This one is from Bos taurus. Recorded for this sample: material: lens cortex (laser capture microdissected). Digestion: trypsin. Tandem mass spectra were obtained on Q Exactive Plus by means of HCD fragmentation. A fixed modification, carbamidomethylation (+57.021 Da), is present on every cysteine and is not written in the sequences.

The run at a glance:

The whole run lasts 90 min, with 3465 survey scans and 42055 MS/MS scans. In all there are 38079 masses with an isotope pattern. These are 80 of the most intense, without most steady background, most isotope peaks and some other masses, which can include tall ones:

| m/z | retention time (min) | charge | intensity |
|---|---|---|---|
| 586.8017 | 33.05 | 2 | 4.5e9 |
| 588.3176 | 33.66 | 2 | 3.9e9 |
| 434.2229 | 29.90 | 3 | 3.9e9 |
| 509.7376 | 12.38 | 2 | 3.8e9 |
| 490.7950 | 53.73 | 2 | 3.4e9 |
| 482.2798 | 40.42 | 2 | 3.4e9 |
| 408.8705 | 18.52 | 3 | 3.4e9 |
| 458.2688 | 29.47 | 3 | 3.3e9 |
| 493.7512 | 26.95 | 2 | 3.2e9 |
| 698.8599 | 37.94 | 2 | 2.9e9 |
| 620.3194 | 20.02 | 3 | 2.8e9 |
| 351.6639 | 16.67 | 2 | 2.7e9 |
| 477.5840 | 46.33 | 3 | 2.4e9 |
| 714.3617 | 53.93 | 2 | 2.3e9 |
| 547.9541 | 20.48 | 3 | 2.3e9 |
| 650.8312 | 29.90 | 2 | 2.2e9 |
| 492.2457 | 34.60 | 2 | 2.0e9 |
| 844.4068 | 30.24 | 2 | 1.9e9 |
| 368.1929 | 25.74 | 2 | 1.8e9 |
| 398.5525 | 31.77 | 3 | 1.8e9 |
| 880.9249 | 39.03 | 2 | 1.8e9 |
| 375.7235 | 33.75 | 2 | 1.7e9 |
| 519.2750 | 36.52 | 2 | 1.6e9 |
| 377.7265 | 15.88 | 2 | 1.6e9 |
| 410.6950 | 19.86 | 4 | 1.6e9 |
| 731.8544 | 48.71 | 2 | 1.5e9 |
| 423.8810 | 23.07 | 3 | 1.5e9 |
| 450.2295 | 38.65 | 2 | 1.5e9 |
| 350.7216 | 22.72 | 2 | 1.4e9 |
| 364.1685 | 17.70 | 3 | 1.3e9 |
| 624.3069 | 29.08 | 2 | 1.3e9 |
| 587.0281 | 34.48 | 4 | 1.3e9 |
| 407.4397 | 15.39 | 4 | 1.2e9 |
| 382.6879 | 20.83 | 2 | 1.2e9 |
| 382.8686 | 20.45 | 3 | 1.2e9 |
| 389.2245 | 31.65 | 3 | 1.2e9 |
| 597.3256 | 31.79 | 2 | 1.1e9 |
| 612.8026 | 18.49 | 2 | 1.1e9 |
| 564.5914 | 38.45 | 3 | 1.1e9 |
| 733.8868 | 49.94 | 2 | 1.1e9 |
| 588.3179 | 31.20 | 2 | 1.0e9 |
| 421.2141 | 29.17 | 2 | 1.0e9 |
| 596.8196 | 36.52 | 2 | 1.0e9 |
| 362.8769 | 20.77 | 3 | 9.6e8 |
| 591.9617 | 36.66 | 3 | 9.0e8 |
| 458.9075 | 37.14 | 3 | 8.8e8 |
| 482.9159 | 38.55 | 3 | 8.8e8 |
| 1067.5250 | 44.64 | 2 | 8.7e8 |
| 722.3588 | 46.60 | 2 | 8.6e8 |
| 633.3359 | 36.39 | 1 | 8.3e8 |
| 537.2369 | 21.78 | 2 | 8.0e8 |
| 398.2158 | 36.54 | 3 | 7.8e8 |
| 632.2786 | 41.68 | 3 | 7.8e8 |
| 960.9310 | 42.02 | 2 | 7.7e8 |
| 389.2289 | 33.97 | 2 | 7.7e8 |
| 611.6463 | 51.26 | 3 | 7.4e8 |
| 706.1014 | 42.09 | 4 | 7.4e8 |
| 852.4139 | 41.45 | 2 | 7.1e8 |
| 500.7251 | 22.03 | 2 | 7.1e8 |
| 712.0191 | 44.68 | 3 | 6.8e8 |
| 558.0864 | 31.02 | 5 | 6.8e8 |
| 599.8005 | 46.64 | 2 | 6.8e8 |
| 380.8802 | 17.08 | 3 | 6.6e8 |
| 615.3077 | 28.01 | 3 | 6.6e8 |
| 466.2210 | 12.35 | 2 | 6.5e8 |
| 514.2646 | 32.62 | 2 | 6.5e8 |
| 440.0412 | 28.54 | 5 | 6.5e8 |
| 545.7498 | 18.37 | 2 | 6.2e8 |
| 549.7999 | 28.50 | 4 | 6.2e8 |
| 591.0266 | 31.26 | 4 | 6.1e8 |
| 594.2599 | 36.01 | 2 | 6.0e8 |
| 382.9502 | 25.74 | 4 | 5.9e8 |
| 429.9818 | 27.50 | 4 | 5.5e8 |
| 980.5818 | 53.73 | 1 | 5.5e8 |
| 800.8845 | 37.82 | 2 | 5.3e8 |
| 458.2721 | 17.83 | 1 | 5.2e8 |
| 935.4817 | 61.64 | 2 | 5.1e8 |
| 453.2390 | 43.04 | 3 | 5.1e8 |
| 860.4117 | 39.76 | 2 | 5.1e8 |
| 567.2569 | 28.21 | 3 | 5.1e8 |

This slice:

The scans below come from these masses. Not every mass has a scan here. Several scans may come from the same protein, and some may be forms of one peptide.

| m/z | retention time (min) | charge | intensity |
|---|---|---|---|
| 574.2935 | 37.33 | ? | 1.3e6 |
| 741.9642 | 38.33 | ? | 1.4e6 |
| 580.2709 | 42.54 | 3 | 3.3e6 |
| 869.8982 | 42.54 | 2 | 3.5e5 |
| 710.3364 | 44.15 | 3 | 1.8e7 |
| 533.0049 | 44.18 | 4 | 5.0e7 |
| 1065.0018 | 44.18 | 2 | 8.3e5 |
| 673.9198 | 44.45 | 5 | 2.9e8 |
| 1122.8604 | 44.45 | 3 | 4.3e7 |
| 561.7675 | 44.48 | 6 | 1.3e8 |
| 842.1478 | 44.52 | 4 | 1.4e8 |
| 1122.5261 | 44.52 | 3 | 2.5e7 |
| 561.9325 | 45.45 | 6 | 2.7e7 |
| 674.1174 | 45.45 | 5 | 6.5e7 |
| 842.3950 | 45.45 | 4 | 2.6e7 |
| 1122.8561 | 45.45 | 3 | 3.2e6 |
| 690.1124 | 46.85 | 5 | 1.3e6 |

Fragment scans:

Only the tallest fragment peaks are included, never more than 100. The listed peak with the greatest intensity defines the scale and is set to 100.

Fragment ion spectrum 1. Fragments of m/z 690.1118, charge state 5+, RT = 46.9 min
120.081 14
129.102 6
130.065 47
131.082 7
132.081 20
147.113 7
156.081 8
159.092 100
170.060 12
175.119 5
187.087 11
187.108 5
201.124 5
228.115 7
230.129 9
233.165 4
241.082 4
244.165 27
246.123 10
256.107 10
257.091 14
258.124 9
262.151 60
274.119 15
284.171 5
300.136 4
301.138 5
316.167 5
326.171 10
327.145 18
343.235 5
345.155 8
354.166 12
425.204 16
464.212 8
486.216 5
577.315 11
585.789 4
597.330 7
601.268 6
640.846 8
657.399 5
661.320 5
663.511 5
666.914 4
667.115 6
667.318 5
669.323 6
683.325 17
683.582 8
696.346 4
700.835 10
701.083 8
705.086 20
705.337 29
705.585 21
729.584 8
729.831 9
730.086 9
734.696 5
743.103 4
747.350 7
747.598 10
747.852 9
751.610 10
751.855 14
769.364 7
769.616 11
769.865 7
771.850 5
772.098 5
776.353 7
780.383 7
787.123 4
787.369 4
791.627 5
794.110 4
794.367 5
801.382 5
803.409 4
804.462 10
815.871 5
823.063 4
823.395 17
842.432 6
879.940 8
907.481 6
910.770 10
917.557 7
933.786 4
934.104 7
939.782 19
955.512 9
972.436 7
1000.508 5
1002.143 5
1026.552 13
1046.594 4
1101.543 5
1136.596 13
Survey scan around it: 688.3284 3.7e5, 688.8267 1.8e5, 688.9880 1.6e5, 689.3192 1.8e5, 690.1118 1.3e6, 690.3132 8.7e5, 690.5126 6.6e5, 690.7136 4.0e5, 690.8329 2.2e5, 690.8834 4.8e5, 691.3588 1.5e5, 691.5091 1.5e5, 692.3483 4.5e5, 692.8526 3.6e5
Peak identities: 175.119 y1 +R, 262.151 y2 +S, 464.212 y4 +SD, 601.268 y5 +H, 301.138 y5²⁺, 823.395 y14²⁺, 879.940 y15²⁺ +L, 1000.508 y17²⁺ +QL, 1101.543 y19²⁺ +SD, 734.696 y19³⁺, 780.383 y20³⁺ +H, 972.436 y26³⁺, 274.119 b2 +WS, 345.155 b3 +A, 256.107 b2-H2O, 327.145 b3-H2O, 246.123 a2, 120.081 Imm-F, 159.092 Imm-W
Peptide candidates:
#1 WSAWSGS(ph)AGHHSDQLLSFRPVLCANHSDSR at M+1 0.45
#2 WSAWS(ph)GSAGHHSDQLLSFRPVLCANHSDSR at M+1 0.35
#3 WSAWSGSAGHHS(ph)DQLLSFRPVLCANHSDSR at M+1 0.10
These differ only in where the modification sits.

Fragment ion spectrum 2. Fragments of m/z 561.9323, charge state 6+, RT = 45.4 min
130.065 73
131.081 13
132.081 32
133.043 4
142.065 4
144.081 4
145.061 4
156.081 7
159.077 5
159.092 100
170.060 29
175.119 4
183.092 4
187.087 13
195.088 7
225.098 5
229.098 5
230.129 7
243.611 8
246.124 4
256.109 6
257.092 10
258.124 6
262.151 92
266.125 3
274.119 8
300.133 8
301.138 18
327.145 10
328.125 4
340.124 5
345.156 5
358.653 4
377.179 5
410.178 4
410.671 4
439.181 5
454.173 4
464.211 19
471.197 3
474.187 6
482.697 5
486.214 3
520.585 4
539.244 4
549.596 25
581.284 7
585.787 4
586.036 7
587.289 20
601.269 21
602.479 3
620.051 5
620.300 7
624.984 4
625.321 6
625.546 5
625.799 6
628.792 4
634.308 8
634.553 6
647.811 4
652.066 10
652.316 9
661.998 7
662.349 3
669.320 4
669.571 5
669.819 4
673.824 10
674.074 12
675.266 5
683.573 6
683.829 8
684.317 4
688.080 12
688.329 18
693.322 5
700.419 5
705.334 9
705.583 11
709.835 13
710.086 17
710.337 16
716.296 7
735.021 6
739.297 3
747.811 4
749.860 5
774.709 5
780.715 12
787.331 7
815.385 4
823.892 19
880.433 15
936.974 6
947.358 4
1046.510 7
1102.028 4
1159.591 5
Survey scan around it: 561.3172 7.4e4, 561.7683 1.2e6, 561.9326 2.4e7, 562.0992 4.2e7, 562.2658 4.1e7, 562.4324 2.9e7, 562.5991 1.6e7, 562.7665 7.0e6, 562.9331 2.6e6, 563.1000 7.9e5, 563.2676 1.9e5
Peak identities: 175.119 y1 +R, 262.151 y2 +S, 377.179 y3 +D, 464.211 y4 +S, 601.269 y5 +H, 301.138 y5²⁺, 716.296 y6 +N(deam), 358.653 y6²⁺, 787.331 y7 +A, 947.358 y8 +C, 474.187 y8²⁺, 628.792 y11²⁺ +PVL, 520.585 y13³⁺ +FR, 823.892 y14²⁺ +S, 549.596 y14³⁺, 880.433 y15²⁺ +L, 587.289 y15³⁺, 936.974 y16²⁺ +L, 624.984 y16³⁺, 1102.028 y19²⁺ +SDQ, 735.021 y19³⁺, 780.715 y20³⁺ +H, 274.119 b2 +WS, 345.156 b3 +A, 747.811 b14²⁺, 815.385 y14-NH3²⁺, 256.109 b2-H2O, 327.145 b3-H2O, 739.297 b14-NH3²⁺, 246.124 a2, 131.081 internal SA-CO, 145.061 internal SG, 159.077 internal SA, 195.088 internal GH, 225.098 internal HS, 230.129 internal AW-CO, 258.124 internal AW, 266.125 internal AGH, 340.124 internal HSD, 133.043 Imm-C(cam), 159.092 Imm-W, 625.321 y16³⁺ 13C
Peptide candidates:
#1 WSAWSGSAGHHSDQLLSFRPVLCAN(deam)HSDSR 0.99

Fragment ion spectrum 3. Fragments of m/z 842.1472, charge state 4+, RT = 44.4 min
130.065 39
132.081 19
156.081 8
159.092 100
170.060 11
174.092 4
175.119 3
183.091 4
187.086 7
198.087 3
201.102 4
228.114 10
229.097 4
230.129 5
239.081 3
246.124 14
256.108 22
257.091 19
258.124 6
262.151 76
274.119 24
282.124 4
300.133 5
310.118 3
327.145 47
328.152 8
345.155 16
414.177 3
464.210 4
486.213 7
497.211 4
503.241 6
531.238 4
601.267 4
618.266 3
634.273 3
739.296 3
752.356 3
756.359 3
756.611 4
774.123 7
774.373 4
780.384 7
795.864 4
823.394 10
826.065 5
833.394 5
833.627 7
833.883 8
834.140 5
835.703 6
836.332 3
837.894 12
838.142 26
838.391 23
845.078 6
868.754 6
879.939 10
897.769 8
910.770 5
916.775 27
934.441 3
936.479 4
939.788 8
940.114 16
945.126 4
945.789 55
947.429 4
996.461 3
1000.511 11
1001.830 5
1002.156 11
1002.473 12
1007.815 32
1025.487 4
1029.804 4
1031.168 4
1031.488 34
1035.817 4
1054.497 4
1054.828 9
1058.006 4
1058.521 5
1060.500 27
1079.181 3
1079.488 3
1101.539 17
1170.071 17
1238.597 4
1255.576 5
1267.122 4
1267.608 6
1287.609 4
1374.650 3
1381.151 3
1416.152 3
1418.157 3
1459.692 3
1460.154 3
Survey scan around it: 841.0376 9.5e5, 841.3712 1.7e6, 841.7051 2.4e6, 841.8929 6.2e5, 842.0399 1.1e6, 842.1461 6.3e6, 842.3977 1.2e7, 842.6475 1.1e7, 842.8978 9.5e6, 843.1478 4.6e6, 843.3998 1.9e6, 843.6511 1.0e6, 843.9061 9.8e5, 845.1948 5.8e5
Against scan 2, the neutral mass is about 0.99 Da lighter. Shared peaks include scan 2's b2, b3, y1, y2, y4 and y5. Moved by the same mass, divided by the ion's charge: scan 2's y14²⁺ to 823.394, y15²⁺ to 879.939, y16²⁺ to 936.479, y19²⁺ to 1101.539, y20³⁺ to 780.384.
Peak identities: 175.119 y1 +R, 262.151 y2 +S, 464.210 y4 +SD, 601.267 y5 +H, 1255.576 y11, 823.394 y14²⁺ +SFR, 879.939 y15²⁺ +L, 936.479 y16²⁺ +L, 1000.511 y17²⁺ +Q, 1101.539 y19²⁺ +SD, 1170.071 y20²⁺ +H, 780.384 y20³⁺, 1238.597 y21²⁺ +H, 826.065 y21³⁺, 1267.122 y22²⁺ +G, 845.078 y22³⁺, 868.754 y23³⁺ +A, 897.769 y24³⁺ +S, 1374.650 y25²⁺ +G, 916.775 y25³⁺, 1418.157 y26²⁺ +S, 945.789 y26³⁺, 1007.815 y27³⁺ +W, 1031.488 y28³⁺ +A, 1060.500 y29³⁺ +S, 274.119 b2 +WS, 345.155 b3 +A, 531.238 b4 +W, 618.266 b5 +S, 256.108 b2-H2O, 327.145 b3-H2O, 739.296 b14-NH3²⁺, 246.124 a2, 503.241 a4, 837.894 parent-NH3⁴⁺, 230.129 internal AW-CO, 258.124 internal AW, 159.092 Imm-W, 838.142 parent-NH3⁴⁺ 13C, 838.391 parent-NH3⁴⁺ 13C2
Peptide candidates:
#1 WSAWSGSAGHHSDQLLSFRPVLCANHSDSR 0.99

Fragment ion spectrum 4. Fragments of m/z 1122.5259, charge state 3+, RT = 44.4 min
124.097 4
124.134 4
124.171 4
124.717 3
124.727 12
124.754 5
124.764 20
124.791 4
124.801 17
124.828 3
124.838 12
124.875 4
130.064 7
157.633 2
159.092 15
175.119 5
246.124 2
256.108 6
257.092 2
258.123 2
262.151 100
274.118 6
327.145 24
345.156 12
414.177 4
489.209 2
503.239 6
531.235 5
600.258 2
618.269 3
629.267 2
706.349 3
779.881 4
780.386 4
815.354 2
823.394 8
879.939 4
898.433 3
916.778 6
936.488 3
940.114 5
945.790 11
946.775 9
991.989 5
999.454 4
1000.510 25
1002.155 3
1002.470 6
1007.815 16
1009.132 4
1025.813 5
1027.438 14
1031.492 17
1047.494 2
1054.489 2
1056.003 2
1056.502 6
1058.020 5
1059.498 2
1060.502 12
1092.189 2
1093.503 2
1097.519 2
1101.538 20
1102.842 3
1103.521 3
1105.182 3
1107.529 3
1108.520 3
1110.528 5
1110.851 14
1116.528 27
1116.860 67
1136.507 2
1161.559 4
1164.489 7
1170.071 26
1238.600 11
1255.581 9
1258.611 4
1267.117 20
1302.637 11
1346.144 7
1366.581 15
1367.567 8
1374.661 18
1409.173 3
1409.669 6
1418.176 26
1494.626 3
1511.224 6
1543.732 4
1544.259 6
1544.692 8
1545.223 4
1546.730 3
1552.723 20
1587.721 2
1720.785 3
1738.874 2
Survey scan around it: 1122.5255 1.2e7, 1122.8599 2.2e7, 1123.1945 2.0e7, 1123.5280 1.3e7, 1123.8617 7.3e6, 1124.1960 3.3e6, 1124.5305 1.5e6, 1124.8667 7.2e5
The same neutral mass as scan 3, at another charge and at about the same time. The peaks in common include that scan's y20²⁺, y21²⁺, y22²⁺, y25²⁺, y26²⁺, y27³⁺, y28³⁺ and y29³⁺.
Peak identities: 175.119 y1 +R, 262.151 y2 +S, 1255.581 y11, 706.349 y12²⁺ +R, 779.881 y13²⁺ +F, 823.394 y14²⁺ +S, 879.939 y15²⁺ +L, 936.488 y16²⁺ +L, 1000.510 y17²⁺ +Q, 1058.020 y18²⁺ +D, 1101.538 y19²⁺ +S, 1170.071 y20²⁺ +H, 1238.600 y21²⁺ +H, 1267.117 y22²⁺ +G, 1302.637 y23²⁺ +A, 1346.144 y24²⁺ +S, 1374.661 y25²⁺ +G, 1418.176 y26²⁺ +S, 1511.224 y27²⁺ +W, 1007.815 y27³⁺, 1546.730 y28²⁺ +A, 1031.492 y28³⁺, 1060.502 y29³⁺ +S, 274.118 b2 +WS, 345.156 b3 +A, 531.235 b4 +W, 618.269 b5 +S, 1027.438 b10, 1164.489 b11 +H, 1494.626 b14 +SDQ, 1720.785 b16 +LL, 1056.003 b19²⁺ +SFR, 1552.723 b28²⁺, 991.989 y17-NH3²⁺, 1161.559 y20-NH3²⁺, 1258.611 y22-NH3²⁺, 1409.173 y26-H2O²⁺, 1409.669 y26-NH3²⁺, 256.108 b2-H2O, 327.145 b3-H2O, 600.258 b5-H2O, 815.354 b8-H2O, 1047.494 b19-NH3²⁺, 1543.732 b28-H2O²⁺, 1587.721 b29-NH3²⁺, 246.124 a2, 503.239 a4, 1136.507 a11, 1116.528 parent-H2O³⁺, 1116.860 parent-NH3³⁺, 258.123 internal AW, 159.092 Imm-W, 780.386 y13²⁺ 13C
Peptide candidates:
#1 WSAWSGSAGHHSDQLLSFRPVLCANHSDSR 0.99

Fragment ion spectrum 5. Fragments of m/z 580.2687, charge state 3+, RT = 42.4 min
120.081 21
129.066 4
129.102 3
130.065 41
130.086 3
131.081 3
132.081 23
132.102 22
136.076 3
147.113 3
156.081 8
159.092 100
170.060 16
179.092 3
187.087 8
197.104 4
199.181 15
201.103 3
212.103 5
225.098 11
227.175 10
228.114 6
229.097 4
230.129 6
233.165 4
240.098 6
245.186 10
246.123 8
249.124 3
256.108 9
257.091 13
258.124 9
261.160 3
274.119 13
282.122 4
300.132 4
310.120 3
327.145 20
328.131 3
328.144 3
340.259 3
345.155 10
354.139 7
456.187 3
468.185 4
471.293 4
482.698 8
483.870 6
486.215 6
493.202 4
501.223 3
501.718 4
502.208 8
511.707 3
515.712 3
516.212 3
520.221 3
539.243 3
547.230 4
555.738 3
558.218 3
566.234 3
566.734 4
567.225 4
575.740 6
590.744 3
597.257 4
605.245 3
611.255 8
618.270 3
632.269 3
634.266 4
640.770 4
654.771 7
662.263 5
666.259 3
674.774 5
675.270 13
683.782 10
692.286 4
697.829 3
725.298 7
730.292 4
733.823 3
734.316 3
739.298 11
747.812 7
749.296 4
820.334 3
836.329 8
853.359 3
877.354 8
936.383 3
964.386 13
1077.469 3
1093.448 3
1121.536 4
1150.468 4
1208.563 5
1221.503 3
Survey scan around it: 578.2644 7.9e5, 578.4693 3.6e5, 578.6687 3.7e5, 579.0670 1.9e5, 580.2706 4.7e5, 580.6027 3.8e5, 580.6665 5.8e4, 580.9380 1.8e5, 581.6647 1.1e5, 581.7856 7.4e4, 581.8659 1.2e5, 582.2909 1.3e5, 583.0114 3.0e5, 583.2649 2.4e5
Relative to scan 4, the neutral mass is about 1626.77 Da lighter. The peaks in common include scan 4's b2, b3 and b5. Shifted by that mass, divided by the ion's charge: that scan's y27²⁺ to 697.829 (y13²⁺ here).
Peak identities: 132.102 y1 +L, 245.186 y2 +L, 1121.536 y11, 1208.563 y12 +S, 697.829 y13²⁺ +W, 274.119 b2 +WS, 345.155 b3 +A, 618.270 b5 +WS, 683.782 b13²⁺, 747.812 b14²⁺ +Q, 227.175 y2-H2O, 256.108 b2-H2O, 327.145 b3-H2O, 674.774 b13-H2O²⁺, 739.298 b14-NH3²⁺, 246.123 a2, 468.185 internal HSDQ, 159.092 Imm-W
Peptide candidates:
#1 WSAWSGSAGHHSDQLL 0.90

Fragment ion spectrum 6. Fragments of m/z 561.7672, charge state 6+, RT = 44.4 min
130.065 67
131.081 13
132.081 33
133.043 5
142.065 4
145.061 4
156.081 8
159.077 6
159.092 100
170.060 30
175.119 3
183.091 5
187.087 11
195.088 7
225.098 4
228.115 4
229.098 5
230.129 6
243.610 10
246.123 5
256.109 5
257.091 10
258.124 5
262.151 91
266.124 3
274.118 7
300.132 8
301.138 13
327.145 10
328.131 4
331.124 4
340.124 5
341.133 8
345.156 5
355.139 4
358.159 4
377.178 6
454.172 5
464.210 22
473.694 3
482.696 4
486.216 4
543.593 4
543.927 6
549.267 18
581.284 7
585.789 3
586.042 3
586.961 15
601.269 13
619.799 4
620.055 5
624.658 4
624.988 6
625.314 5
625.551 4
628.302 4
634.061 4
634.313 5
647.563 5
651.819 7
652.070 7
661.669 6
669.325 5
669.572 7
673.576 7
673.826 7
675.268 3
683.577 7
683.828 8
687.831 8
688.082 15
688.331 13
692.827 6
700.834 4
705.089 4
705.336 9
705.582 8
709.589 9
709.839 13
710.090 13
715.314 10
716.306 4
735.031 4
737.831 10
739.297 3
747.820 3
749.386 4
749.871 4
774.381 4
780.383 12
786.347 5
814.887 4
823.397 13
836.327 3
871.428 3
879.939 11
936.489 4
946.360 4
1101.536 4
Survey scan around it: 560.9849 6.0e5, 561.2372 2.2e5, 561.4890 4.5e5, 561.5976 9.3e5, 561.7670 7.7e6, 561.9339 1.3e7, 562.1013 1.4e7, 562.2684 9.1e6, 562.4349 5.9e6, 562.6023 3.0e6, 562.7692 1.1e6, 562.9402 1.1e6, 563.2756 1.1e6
Same neutral mass as scan 3, at another charge and at about the same time. Shared peaks include scan 3's y2, y4, y5, y14²⁺, y15²⁺, y16²⁺, y19²⁺ and y20³⁺.
Peak identities: 175.119 y1 +R, 262.151 y2 +S, 377.178 y3 +D, 464.210 y4 +S, 601.269 y5 +H, 301.138 y5²⁺, 715.314 y6 +N, 358.159 y6²⁺, 786.347 y7 +A, 473.694 y8²⁺ +C, 628.302 y11²⁺ +PVL, 823.397 y14²⁺ +SFR, 549.267 y14³⁺, 879.939 y15²⁺ +L, 586.961 y15³⁺, 936.489 y16²⁺ +L, 624.658 y16³⁺, 1101.536 y19²⁺ +SDQ, 780.383 y20³⁺ +H, 274.118 b2 +WS, 345.156 b3 +A, 814.887 y14-NH3²⁺, 871.428 y15-NH3²⁺, 256.109 b2-H2O, 327.145 b3-H2O, 739.297 b14-NH3²⁺, 246.123 a2, 131.081 internal SA-CO, 145.061 internal SG, 159.077 internal SA, 195.088 internal GH, 225.098 internal HS, 230.129 internal AW-CO, 258.124 internal AW, 266.124 internal AGH, 331.124 internal SDQ, 340.124 internal HSD, 133.043 Imm-C(cam), 159.092 Imm-W, 624.988 y16³⁺ 13C
Peptide candidates:
#1 WSAWSGSAGHHSDQLLSFRPVLCANHSDSR 0.99

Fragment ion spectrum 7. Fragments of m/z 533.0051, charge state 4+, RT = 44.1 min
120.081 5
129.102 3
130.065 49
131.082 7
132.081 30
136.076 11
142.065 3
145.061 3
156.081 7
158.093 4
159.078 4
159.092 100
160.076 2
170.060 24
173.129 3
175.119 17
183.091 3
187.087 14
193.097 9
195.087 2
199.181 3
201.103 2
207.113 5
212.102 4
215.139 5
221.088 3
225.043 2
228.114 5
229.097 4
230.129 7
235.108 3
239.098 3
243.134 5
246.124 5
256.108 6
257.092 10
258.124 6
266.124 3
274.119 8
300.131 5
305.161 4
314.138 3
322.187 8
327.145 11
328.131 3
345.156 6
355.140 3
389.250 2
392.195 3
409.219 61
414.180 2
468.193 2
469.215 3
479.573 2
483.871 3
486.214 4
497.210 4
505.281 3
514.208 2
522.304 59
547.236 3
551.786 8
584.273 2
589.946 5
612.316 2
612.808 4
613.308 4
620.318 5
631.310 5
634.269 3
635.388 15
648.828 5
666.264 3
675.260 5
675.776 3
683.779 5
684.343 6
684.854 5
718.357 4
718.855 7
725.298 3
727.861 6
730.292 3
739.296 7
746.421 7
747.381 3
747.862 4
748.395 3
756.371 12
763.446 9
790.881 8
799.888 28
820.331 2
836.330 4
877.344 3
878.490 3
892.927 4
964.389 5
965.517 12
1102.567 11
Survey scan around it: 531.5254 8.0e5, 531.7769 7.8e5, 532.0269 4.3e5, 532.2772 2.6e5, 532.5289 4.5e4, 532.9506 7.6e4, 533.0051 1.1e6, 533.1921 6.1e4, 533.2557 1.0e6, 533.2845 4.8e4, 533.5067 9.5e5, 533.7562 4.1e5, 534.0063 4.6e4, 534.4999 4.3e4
Relative to scan 5, the neutral mass is about 390.21 Da heavier. Shared peaks include scan 5's b2, b3 and b13²⁺. Shifted by that mass, divided by the ion's charge: scan 5's y1 to 522.304 (y4 here), y2 to 635.388 (y5 here), y13²⁺ to 892.927 (y16²⁺ here).
Peak identities: 175.119 y1 +R, 322.187 y2 +F, 409.219 y3 +S, 522.304 y4 +L, 635.388 y5 +L, 763.446 y6 +Q, 1102.567 y9 +HSD, 551.786 y9²⁺, 620.318 y10²⁺ +H, 648.828 y11²⁺ +G, 684.343 y12²⁺ +A, 727.861 y13²⁺ +S, 756.371 y14²⁺ +G, 799.888 y15²⁺ +S, 892.927 y16²⁺ +W, 274.119 b2 +WS, 345.156 b3 +A, 683.779 b13²⁺, 158.093 y1-NH3, 305.161 y2-NH3, 392.195 y3-NH3, 505.281 y4-NH3, 746.421 y6-NH3, 718.855 y13-H2O²⁺, 747.862 y14-NH3²⁺, 790.881 y15-H2O²⁺, 256.108 b2-H2O, 327.145 b3-H2O, 739.296 b14-NH3²⁺, 246.124 a2, 131.082 internal SA-CO, 145.061 internal SG, 159.078 internal SA, 195.087 internal GH, 207.113 internal SF-CO, 230.129 internal AW-CO, 235.108 internal SF, 258.124 internal AW, 266.124 internal AGH, 120.081 Imm-F, 159.092 Imm-W
Peptide candidates:
#1 WSAWSGSAGHHSDQLLSFR 0.99

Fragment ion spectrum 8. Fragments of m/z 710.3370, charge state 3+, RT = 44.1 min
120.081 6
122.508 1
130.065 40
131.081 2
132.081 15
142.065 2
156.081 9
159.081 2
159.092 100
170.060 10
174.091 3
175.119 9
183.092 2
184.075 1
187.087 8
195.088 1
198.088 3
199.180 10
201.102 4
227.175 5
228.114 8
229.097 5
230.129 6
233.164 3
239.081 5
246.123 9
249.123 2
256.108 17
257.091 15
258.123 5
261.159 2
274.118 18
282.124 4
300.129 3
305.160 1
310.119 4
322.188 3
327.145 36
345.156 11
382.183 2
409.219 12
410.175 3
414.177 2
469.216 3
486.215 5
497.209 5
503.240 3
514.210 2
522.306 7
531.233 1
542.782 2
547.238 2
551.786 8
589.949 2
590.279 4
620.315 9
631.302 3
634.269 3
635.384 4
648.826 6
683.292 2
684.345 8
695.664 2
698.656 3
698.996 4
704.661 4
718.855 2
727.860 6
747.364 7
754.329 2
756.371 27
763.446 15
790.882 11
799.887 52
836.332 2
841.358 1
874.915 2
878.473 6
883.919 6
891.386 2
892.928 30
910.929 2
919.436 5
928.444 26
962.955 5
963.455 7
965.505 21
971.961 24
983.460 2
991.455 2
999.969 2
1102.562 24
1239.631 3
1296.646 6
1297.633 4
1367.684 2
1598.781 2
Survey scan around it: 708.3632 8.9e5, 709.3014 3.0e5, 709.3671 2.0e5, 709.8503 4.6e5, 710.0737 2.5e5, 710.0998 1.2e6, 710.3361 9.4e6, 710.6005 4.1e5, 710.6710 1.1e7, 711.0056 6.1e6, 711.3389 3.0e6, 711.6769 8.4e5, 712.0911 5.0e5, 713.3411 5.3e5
Same neutral mass as scan 7, at another charge and at about the same time. Recurring here: scan 7's y9²⁺, y10²⁺, y11²⁺, y12²⁺, y13²⁺, y14²⁺, y15²⁺ and y16²⁺.
Peak identities: 175.119 y1 +R, 322.188 y2 +F, 409.219 y3 +S, 522.306 y4 +L, 635.384 y5 +L, 763.446 y6 +Q, 878.473 y7 +D, 965.505 y8 +S, 1102.562 y9 +H, 551.786 y9²⁺, 1239.631 y10 +H, 620.315 y10²⁺, 1296.646 y11 +G, 648.826 y11²⁺, 1367.684 y12 +A, 684.345 y12²⁺, 727.860 y13²⁺ +S, 756.371 y14²⁺ +G, 799.887 y15²⁺ +S, 892.928 y16²⁺ +W, 928.444 y17²⁺ +A, 971.961 y18²⁺ +S, 274.118 b2 +WS, 345.156 b3 +A, 531.233 b4 +W, 305.160 y2-NH3, 542.782 y9-H2O²⁺, 718.855 y13-H2O²⁺, 747.364 y14-H2O²⁺, 790.882 y15-H2O²⁺, 883.919 y16-H2O²⁺, 919.436 y17-H2O²⁺, 962.955 y18-H2O²⁺, 963.455 y18-NH3²⁺, 256.108 b2-H2O, 327.145 b3-H2O, 246.123 a2, 503.240 a4, 704.661 parent-NH3³⁺, 195.088 internal GH, 199.180 internal LL-CO, 227.175 internal LL, 230.129 internal AW-CO, 258.123 internal AW, 120.081 Imm-F, 159.092 Imm-W
Peptide candidates:
#1 WSAWSGSAGHHSDQLLSFR 0.99

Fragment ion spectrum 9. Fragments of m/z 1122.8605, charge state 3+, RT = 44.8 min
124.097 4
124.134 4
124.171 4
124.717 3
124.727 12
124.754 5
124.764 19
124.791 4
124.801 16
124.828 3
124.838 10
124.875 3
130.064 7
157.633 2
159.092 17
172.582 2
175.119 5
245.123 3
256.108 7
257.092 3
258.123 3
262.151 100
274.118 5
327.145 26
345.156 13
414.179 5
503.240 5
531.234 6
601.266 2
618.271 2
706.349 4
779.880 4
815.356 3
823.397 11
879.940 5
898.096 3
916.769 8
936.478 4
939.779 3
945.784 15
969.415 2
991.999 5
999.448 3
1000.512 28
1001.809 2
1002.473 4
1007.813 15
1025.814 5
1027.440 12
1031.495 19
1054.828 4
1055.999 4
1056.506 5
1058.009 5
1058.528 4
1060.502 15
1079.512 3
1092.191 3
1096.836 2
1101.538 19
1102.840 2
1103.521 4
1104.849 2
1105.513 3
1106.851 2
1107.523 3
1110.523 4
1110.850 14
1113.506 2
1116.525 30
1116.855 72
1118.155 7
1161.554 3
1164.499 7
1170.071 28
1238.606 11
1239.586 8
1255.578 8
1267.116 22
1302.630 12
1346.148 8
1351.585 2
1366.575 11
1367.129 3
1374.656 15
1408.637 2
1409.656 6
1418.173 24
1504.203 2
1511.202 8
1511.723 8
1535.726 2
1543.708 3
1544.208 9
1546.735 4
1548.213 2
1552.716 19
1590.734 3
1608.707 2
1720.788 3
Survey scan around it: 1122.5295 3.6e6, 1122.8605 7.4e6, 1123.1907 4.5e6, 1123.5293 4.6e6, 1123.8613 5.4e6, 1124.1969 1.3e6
Peak identities: 175.119 y1 +R, 262.151 y2 +S, 601.266 y5 +HSD, 1255.578 y11, 706.349 y12²⁺ +R, 779.880 y13²⁺ +F, 823.397 y14²⁺ +S, 879.940 y15²⁺ +L, 936.478 y16²⁺ +L, 1000.512 y17²⁺ +Q, 1101.538 y19²⁺ +SD, 1170.071 y20²⁺ +H, 1238.606 y21²⁺ +H, 1267.116 y22²⁺ +G, 1302.630 y23²⁺ +A, 1346.148 y24²⁺ +S, 1374.656 y25²⁺ +G, 1418.173 y26²⁺ +S, 1511.202 y27²⁺ +W, 1007.813 y27³⁺, 1546.735 y28²⁺ +A, 1031.495 y28³⁺, 1060.502 y29³⁺ +S, 274.118 b2 +WS, 345.156 b3 +A, 531.234 b4 +W, 618.271 b5 +S, 1027.440 b10, 1164.499 b11 +H, 1720.788 b16, 1055.999 b19²⁺ +SFR, 1552.716 b28²⁺, 245.123 y2-NH3, 991.999 y17-NH3²⁺, 1161.554 y20-NH3²⁺, 1409.656 y26-NH3²⁺, 256.108 b2-H2O, 327.145 b3-H2O, 815.356 b8-H2O, 1543.708 b28-H2O²⁺, 1544.208 b28-NH3²⁺, 503.240 a4, 999.448 a10, 1116.525 parent-H2O³⁺, 1116.855 parent-NH3³⁺, 258.123 internal AW, 159.092 Imm-W, 1056.506 b19²⁺ 13C
Peptide candidates:
#1 WSAWSGSAGHHSDQLLSFRPVLCANHSDSR at M+1 0.99

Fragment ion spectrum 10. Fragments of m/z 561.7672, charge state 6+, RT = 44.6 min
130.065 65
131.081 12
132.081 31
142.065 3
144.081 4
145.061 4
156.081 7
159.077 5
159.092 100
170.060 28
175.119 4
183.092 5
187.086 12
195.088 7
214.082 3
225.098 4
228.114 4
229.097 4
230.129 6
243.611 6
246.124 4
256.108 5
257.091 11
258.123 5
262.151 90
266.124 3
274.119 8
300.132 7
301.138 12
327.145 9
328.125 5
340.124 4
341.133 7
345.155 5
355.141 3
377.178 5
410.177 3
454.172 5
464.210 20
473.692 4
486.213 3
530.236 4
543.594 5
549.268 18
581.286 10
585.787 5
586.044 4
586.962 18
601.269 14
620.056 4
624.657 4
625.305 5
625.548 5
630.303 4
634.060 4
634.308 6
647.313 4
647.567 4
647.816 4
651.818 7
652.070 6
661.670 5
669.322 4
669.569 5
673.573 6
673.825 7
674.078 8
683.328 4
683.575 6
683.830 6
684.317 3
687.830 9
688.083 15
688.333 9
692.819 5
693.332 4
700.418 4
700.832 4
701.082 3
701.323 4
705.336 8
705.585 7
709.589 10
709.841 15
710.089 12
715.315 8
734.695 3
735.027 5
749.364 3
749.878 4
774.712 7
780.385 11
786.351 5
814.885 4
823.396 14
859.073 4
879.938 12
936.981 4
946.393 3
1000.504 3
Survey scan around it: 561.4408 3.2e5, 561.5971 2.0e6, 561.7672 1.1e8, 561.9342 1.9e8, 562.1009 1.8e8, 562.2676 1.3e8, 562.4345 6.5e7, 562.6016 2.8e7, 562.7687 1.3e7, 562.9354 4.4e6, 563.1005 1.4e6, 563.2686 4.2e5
Same precursor as scan 6 and at about the same time. The peaks in common include that scan's y7, y8²⁺, y14²⁺, y14³⁺, y15²⁺, y15³⁺, y16³⁺ and y20³⁺.
Peak identities: 175.119 y1 +R, 262.151 y2 +S, 377.178 y3 +D, 464.210 y4 +S, 601.269 y5 +H, 301.138 y5²⁺, 715.315 y6 +N, 786.351 y7 +A, 473.692 y8²⁺ +C, 530.236 y9²⁺ +L, 823.396 y14²⁺, 549.268 y14³⁺, 879.938 y15²⁺ +L, 586.962 y15³⁺, 624.657 y16³⁺ +L, 1000.504 y17²⁺ +Q, 734.695 y19³⁺ +SD, 780.385 y20³⁺ +H, 274.119 b2 +WS, 345.155 b3 +A, 814.885 y14-NH3²⁺, 256.108 b2-H2O, 327.145 b3-H2O, 246.124 a2, 131.081 internal SA-CO, 145.061 internal SG, 159.077 internal SA, 195.088 internal GH, 225.098 internal HS, 230.129 internal AW-CO, 258.123 internal AW, 266.124 internal AGH, 340.124 internal HSD, 410.177 internal ANHS, 454.172 internal NHSD, 159.092 Imm-W, 735.027 y19³⁺ 13C
Peptide candidates:
#1 WSAWSGSAGHHSDQLLSFRPVLCANHSDSR 0.99

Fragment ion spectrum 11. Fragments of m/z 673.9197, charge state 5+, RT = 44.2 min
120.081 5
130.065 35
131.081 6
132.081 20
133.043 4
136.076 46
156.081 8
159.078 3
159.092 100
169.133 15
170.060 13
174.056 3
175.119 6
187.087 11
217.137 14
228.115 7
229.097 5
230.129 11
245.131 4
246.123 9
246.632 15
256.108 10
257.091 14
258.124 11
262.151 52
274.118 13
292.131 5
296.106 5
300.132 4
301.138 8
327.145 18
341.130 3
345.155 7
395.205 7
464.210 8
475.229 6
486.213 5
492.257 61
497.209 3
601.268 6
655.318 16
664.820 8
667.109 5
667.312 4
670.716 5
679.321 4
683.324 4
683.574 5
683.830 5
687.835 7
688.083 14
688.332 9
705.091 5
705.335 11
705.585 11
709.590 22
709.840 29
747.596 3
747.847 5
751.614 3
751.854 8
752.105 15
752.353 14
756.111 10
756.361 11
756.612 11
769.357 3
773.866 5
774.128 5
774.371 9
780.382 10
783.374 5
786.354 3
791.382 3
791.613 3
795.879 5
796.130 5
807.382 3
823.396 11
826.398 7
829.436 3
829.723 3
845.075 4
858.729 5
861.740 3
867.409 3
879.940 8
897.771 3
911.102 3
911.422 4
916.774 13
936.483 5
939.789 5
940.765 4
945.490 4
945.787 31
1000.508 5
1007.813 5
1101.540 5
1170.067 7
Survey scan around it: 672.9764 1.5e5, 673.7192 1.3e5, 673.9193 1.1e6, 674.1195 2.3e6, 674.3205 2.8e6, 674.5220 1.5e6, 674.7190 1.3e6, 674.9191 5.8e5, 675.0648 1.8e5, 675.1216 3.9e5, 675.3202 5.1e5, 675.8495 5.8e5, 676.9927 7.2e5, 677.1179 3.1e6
Same neutral mass as scan 3, at another charge and at about the same time. Shared peaks include that scan's y19²⁺, y20²⁺, y20³⁺, y22³⁺, y24³⁺, y25³⁺, y26³⁺ and y27³⁺.
Peak identities: 175.119 y1 +R, 262.151 y2 +S, 464.210 y4 +SD, 601.268 y5 +H, 301.138 y5²⁺, 786.354 y7 +AN, 823.396 y14²⁺, 879.940 y15²⁺ +L, 936.483 y16²⁺ +L, 1000.508 y17²⁺ +Q, 1101.540 y19²⁺ +SD, 1170.067 y20²⁺ +H, 780.382 y20³⁺, 845.075 y22³⁺ +GH, 897.771 y24³⁺ +SA, 916.774 y25³⁺ +G, 945.787 y26³⁺ +S, 1007.813 y27³⁺ +W, 274.118 b2 +WS, 345.155 b3 +A, 292.131 y5-H2O²⁺, 256.108 b2-H2O, 327.145 b3-H2O, 246.123 a2, 655.318 internal PVLCAN, 120.081 Imm-F, 133.043 Imm-C(cam), 159.092 Imm-W
Peptide candidates:
#1 WSAWSGSAGHHSDQLLSFRPVLCANHSDSR 0.99

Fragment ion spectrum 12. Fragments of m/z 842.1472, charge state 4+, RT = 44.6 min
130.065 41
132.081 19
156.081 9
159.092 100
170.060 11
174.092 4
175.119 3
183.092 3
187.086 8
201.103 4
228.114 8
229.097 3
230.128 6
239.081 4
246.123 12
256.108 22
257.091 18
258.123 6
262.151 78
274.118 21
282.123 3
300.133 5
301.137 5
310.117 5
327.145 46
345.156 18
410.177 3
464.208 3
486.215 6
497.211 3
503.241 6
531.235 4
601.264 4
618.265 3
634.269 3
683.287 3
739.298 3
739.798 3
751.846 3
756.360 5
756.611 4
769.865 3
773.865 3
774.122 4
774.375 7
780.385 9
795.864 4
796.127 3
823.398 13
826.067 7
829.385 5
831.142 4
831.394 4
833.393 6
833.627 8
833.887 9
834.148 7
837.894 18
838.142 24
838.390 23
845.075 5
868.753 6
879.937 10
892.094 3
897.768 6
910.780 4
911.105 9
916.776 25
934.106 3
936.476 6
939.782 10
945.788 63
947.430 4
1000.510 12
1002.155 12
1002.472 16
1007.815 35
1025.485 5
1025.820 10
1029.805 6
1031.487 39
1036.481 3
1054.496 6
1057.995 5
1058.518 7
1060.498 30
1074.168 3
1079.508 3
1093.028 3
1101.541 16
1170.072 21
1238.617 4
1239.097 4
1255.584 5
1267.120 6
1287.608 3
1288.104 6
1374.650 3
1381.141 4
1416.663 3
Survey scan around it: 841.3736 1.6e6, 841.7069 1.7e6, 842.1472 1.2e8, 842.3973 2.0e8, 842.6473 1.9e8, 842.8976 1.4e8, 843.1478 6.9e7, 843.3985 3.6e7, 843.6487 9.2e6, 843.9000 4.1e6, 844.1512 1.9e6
The same precursor as scan 3 and at about the same time. The peaks in common include scan 3's y23³⁺, y24³⁺, y25²⁺, y25³⁺, y26³⁺, y27³⁺, y28³⁺ and y29³⁺.
Peak identities: 175.119 y1 +R, 262.151 y2 +S, 464.208 y4 +SD, 601.264 y5 +H, 301.137 y5²⁺, 1255.584 y11, 823.398 y14²⁺ +SFR, 879.937 y15²⁺ +L, 936.476 y16²⁺ +L, 1000.510 y17²⁺ +Q, 1101.541 y19²⁺ +SD, 1170.072 y20²⁺ +H, 780.385 y20³⁺, 826.067 y21³⁺ +H, 1267.120 y22²⁺ +G, 845.075 y22³⁺, 868.753 y23³⁺ +A, 897.768 y24³⁺ +S, 1374.650 y25²⁺ +G, 916.776 y25³⁺, 945.788 y26³⁺ +S, 1007.815 y27³⁺ +W, 1031.487 y28³⁺ +A, 773.865 y28⁴⁺, 1060.498 y29³⁺ +S, 274.118 b2 +WS, 345.156 b3 +A, 531.235 b4 +W, 618.265 b5 +S, 1093.028 y19-NH3²⁺, 256.108 b2-H2O, 327.145 b3-H2O, 739.298 b14-NH3²⁺, 246.123 a2, 503.241 a4, 837.894 parent-NH3⁴⁺, 230.128 internal AW-CO, 258.123 internal AW, 410.177 internal ANHS, 159.092 Imm-W, 739.798 b14-NH3²⁺ 13C, 774.122 y28⁴⁺ 13C, 774.375 y28⁴⁺ 13C2, 838.142 parent-NH3⁴⁺ 13C, 838.390 parent-NH3⁴⁺ 13C2
Peptide candidates:
#1 WSAWSGSAGHHSDQLLSFRPVLCANHSDSR 0.99

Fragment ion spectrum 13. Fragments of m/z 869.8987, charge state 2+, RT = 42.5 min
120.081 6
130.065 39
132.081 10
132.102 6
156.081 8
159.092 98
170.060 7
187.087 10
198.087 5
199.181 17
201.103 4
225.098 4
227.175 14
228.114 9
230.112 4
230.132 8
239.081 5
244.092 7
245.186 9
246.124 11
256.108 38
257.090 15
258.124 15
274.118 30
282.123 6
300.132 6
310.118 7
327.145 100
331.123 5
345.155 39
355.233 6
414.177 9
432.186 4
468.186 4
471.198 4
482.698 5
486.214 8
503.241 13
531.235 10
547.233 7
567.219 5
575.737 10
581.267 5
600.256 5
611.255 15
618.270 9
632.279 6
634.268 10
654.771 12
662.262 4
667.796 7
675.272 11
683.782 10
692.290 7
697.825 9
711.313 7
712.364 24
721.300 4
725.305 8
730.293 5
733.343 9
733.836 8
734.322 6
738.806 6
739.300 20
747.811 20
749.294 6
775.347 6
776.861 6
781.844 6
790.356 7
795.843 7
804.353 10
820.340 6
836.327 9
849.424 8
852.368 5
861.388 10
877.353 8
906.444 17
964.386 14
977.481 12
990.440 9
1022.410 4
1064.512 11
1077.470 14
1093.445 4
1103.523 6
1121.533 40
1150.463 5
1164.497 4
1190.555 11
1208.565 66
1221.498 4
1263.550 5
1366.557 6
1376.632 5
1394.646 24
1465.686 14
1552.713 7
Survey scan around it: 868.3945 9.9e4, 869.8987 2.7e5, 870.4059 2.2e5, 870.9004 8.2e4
The same neutral mass as scan 5, in a different charge state and at about the same time. The peaks in common include scan 5's b5, b13²⁺, b14²⁺, y1, y2, y11, y12 and y13²⁺.
Peak identities: 132.102 y1 +L, 245.186 y2 +L, 712.364 y6, 849.424 y7 +H, 906.444 y8 +G, 977.481 y9 +A, 1064.512 y10 +S, 1121.533 y11 +G, 1208.565 y12 +S, 1394.646 y13 +W, 697.825 y13²⁺, 1465.686 y14 +A, 733.343 y14²⁺, 1552.713 y15 +S, 776.861 y15²⁺, 274.118 b2 +WS, 345.155 b3 +A, 531.235 b4 +W, 618.270 b5 +S, 1164.497 b11, 1366.557 b13 +SD, 683.782 b13²⁺, 747.811 b14²⁺ +Q, 804.353 b15²⁺ +L, 227.175 y2-H2O, 355.233 y3-H2O, 1103.523 y11-H2O, 1190.555 y12-H2O, 1376.632 y13-H2O, 256.108 b2-H2O, 327.145 b3-H2O, 600.256 b5-H2O, 738.806 b14-H2O²⁺, 739.300 b14-NH3²⁺, 795.843 b15-NH3²⁺, 246.124 a2, 503.241 a4, 861.388 parent-NH3²⁺, 225.098 internal HS, 244.092 internal DQ, 258.124 internal AW, 331.123 internal SDQ, 432.186 internal SAWS, 468.186 internal HSDQ, 159.092 Imm-W
Peptide candidates:
#1 WSAWSGSAGHHSDQLL 0.99

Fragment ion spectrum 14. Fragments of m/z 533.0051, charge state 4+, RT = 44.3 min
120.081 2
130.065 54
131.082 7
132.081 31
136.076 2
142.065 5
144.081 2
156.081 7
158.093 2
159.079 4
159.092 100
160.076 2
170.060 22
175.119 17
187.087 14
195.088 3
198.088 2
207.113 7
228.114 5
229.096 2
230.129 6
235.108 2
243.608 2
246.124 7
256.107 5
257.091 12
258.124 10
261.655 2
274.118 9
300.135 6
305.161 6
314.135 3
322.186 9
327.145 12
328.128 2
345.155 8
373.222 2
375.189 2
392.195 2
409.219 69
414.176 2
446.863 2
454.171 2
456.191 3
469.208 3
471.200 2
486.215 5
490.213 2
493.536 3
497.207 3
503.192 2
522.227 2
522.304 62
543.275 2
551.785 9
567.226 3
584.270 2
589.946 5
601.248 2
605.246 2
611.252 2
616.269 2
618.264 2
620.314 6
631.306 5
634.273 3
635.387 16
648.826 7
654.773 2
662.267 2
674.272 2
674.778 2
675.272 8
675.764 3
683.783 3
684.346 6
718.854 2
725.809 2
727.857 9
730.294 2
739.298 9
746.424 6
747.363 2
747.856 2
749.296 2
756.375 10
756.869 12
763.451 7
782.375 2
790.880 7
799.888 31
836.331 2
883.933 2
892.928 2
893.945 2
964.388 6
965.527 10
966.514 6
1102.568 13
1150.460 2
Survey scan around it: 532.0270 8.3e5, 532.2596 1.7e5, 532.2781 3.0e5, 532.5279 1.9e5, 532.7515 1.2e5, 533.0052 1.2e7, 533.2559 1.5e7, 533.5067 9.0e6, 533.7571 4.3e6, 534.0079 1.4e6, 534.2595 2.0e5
Same precursor as scan 7 and at about the same time. The peaks in common include scan 7's y9²⁺, y10²⁺, y11²⁺, y12²⁺, y13²⁺, y14²⁺, y15²⁺ and y16²⁺.
Peak identities: 175.119 y1 +R, 322.186 y2 +F, 409.219 y3 +S, 522.304 y4 +L, 261.655 y4²⁺, 635.387 y5 +L, 763.451 y6 +Q, 1102.568 y9 +HSD, 551.785 y9²⁺, 620.314 y10²⁺ +H, 648.826 y11²⁺ +G, 684.346 y12²⁺ +A, 727.857 y13²⁺ +S, 756.375 y14²⁺ +G, 799.888 y15²⁺ +S, 892.928 y16²⁺ +W, 274.118 b2 +WS, 345.155 b3 +A, 618.264 b5 +WS, 683.783 b13²⁺, 456.191 b13³⁺, 158.093 y1-NH3, 305.161 y2-NH3, 392.195 y3-NH3, 746.424 y6-NH3, 373.222 y6-H2O²⁺, 543.275 y9-NH3²⁺, 718.854 y13-H2O²⁺, 747.363 y14-H2O²⁺, 747.856 y14-NH3²⁺, 790.880 y15-H2O²⁺, 256.107 b2-H2O, 327.145 b3-H2O, 674.778 b13-H2O²⁺, 739.298 b14-NH3²⁺, 246.124 a2, 195.088 internal GH, 207.113 internal SF-CO, 230.129 internal AW-CO, 235.108 internal SF, 258.124 internal AW, 120.081 Imm-F, 159.092 Imm-W
Peptide candidates:
#1 WSAWSGSAGHHSDQLLSFR 0.99

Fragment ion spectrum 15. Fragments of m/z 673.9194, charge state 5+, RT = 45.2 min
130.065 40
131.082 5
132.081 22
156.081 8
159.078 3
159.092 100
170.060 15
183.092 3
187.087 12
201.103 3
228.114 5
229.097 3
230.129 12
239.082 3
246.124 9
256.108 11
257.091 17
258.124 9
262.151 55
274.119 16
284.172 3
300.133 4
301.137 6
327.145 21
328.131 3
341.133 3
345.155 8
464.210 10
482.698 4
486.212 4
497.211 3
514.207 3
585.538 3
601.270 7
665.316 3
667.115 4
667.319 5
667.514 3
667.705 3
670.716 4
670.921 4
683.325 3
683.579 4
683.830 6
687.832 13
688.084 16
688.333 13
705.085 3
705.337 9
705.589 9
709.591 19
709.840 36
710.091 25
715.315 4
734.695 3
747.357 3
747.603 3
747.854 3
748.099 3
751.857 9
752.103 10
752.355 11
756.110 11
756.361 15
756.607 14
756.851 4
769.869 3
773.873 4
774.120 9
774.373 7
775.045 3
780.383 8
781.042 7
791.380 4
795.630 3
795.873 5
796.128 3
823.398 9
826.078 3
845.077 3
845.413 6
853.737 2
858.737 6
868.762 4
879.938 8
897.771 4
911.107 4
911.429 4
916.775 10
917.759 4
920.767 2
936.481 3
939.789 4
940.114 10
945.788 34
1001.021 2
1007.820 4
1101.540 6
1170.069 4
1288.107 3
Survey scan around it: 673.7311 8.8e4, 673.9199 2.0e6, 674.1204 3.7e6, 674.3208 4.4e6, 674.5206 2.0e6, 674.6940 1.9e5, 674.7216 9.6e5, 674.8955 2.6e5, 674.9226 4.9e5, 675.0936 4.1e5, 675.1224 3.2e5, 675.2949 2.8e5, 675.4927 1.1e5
Same neutral mass as scan 3, at another charge. The peaks in common include that scan's y20³⁺, y21³⁺, y22³⁺, y23³⁺, y24³⁺, y25³⁺, y26³⁺ and y27³⁺.
Peak identities: 262.151 y2 +SR, 464.210 y4 +SD, 601.270 y5 +H, 301.137 y5²⁺, 715.315 y6 +N, 823.398 y14²⁺, 879.938 y15²⁺ +L, 936.481 y16²⁺ +L, 1101.540 y19²⁺ +SDQ, 734.695 y19³⁺, 1170.069 y20²⁺ +H, 780.383 y20³⁺, 826.078 y21³⁺ +H, 845.077 y22³⁺ +G, 868.762 y23³⁺ +A, 897.771 y24³⁺ +S, 916.775 y25³⁺ +G, 945.788 y26³⁺ +S, 1007.820 y27³⁺ +W, 274.119 b2 +WS, 345.155 b3 +A, 256.108 b2-H2O, 327.145 b3-H2O, 246.124 a2, 159.092 Imm-W, 845.413 y22³⁺ 13C
Peptide candidates:
#1 WSAWSGSAGHHSDQLLSFRPVLCANHSDSR 0.99

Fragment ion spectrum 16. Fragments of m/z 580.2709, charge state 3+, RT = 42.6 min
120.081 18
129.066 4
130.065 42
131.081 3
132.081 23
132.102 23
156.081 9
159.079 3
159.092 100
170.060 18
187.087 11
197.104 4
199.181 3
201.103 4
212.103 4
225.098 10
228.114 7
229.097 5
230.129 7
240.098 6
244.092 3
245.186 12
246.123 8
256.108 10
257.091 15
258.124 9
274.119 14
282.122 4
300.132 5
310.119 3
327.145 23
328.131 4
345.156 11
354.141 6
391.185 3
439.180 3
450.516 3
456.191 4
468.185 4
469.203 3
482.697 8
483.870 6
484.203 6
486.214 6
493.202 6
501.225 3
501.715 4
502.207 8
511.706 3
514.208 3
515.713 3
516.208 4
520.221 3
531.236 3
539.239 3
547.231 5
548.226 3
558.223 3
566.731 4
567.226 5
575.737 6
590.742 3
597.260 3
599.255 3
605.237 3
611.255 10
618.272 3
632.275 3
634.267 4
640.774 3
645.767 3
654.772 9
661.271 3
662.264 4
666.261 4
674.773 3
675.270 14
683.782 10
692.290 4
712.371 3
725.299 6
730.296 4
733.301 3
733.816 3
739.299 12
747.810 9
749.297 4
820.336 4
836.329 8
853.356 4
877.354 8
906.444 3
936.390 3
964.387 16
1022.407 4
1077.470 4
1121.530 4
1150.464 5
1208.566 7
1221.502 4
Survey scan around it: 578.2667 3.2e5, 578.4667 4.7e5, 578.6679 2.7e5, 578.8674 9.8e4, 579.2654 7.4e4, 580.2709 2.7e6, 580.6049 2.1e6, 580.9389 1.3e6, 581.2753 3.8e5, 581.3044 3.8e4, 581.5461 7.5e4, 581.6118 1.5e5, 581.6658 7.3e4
Same precursor as scan 5 and at about the same time. The peaks in common include that scan's b3, b5, b13²⁺, b14²⁺, y1, y2, y11 and y12.
Peak identities: 132.102 y1 +L, 245.186 y2 +L, 906.444 y8, 1121.530 y11 +GSA, 1208.566 y12 +S, 274.119 b2 +WS, 345.156 b3 +A, 531.236 b4 +W, 618.272 b5 +S, 683.782 b13²⁺, 747.810 b14²⁺ +Q, 256.108 b2-H2O, 327.145 b3-H2O, 674.773 b13-H2O²⁺, 739.299 b14-NH3²⁺, 246.123 a2, 468.185 internal HSDQ, 159.092 Imm-W
Peptide candidates:
#1 WSAWSGSAGHHSDQLL 0.99

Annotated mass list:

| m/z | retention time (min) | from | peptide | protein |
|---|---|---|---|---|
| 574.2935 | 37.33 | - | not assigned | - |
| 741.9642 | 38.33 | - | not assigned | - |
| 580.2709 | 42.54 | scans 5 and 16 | WSAWSGSAGHHSDQLL | CRYBA2 |
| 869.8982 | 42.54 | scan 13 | WSAWSGSAGHHSDQLL | CRYBA2 |
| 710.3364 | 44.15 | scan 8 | WSAWSGSAGHHSDQLLSFR | CRYBA2 |
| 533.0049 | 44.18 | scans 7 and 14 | WSAWSGSAGHHSDQLLSFR | CRYBA2 |
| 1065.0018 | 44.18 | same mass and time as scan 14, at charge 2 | WSAWSGSAGHHSDQLLSFR | CRYBA2 |
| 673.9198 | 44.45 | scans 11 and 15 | WSAWSGSAGHHSDQLLSFRPVLCANHSDSR | CRYBA2 |
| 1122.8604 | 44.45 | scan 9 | WSAWSGSAGHHSDQLLSFRPVLCANHSDSR at M+1 | CRYBA2 |
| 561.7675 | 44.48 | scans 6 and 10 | WSAWSGSAGHHSDQLLSFRPVLCANHSDSR | CRYBA2 |
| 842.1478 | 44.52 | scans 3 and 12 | WSAWSGSAGHHSDQLLSFRPVLCANHSDSR | CRYBA2 |
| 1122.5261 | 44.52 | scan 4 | WSAWSGSAGHHSDQLLSFRPVLCANHSDSR | CRYBA2 |
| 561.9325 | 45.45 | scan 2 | WSAWSGSAGHHSDQLLSFRPVLCAN(deam)HSDSR | CRYBA2 |
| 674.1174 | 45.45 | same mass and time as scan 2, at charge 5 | WSAWSGSAGHHSDQLLSFRPVLCAN(deam)HSDSR | CRYBA2 |
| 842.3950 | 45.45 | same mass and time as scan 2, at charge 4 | WSAWSGSAGHHSDQLLSFRPVLCAN(deam)HSDSR | CRYBA2 |
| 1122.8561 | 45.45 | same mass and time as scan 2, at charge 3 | WSAWSGSAGHHSDQLLSFRPVLCAN(deam)HSDSR | CRYBA2 |
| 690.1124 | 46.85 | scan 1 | WSAWSGS(ph)AGHHSDQLLSFRPVLCANHSDSR at M+1 (site uncertain) | CRYBA2 |

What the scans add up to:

- Scans 1, 2, 3, 4, 5, 6, 7, 8, 9, 10, 11, 12, 13, 14, 15 and 16: 3 peptides of Beta-crystallin A2 (CRYBA2, P26444). These scans cover residues 78-107 of its 197 residues.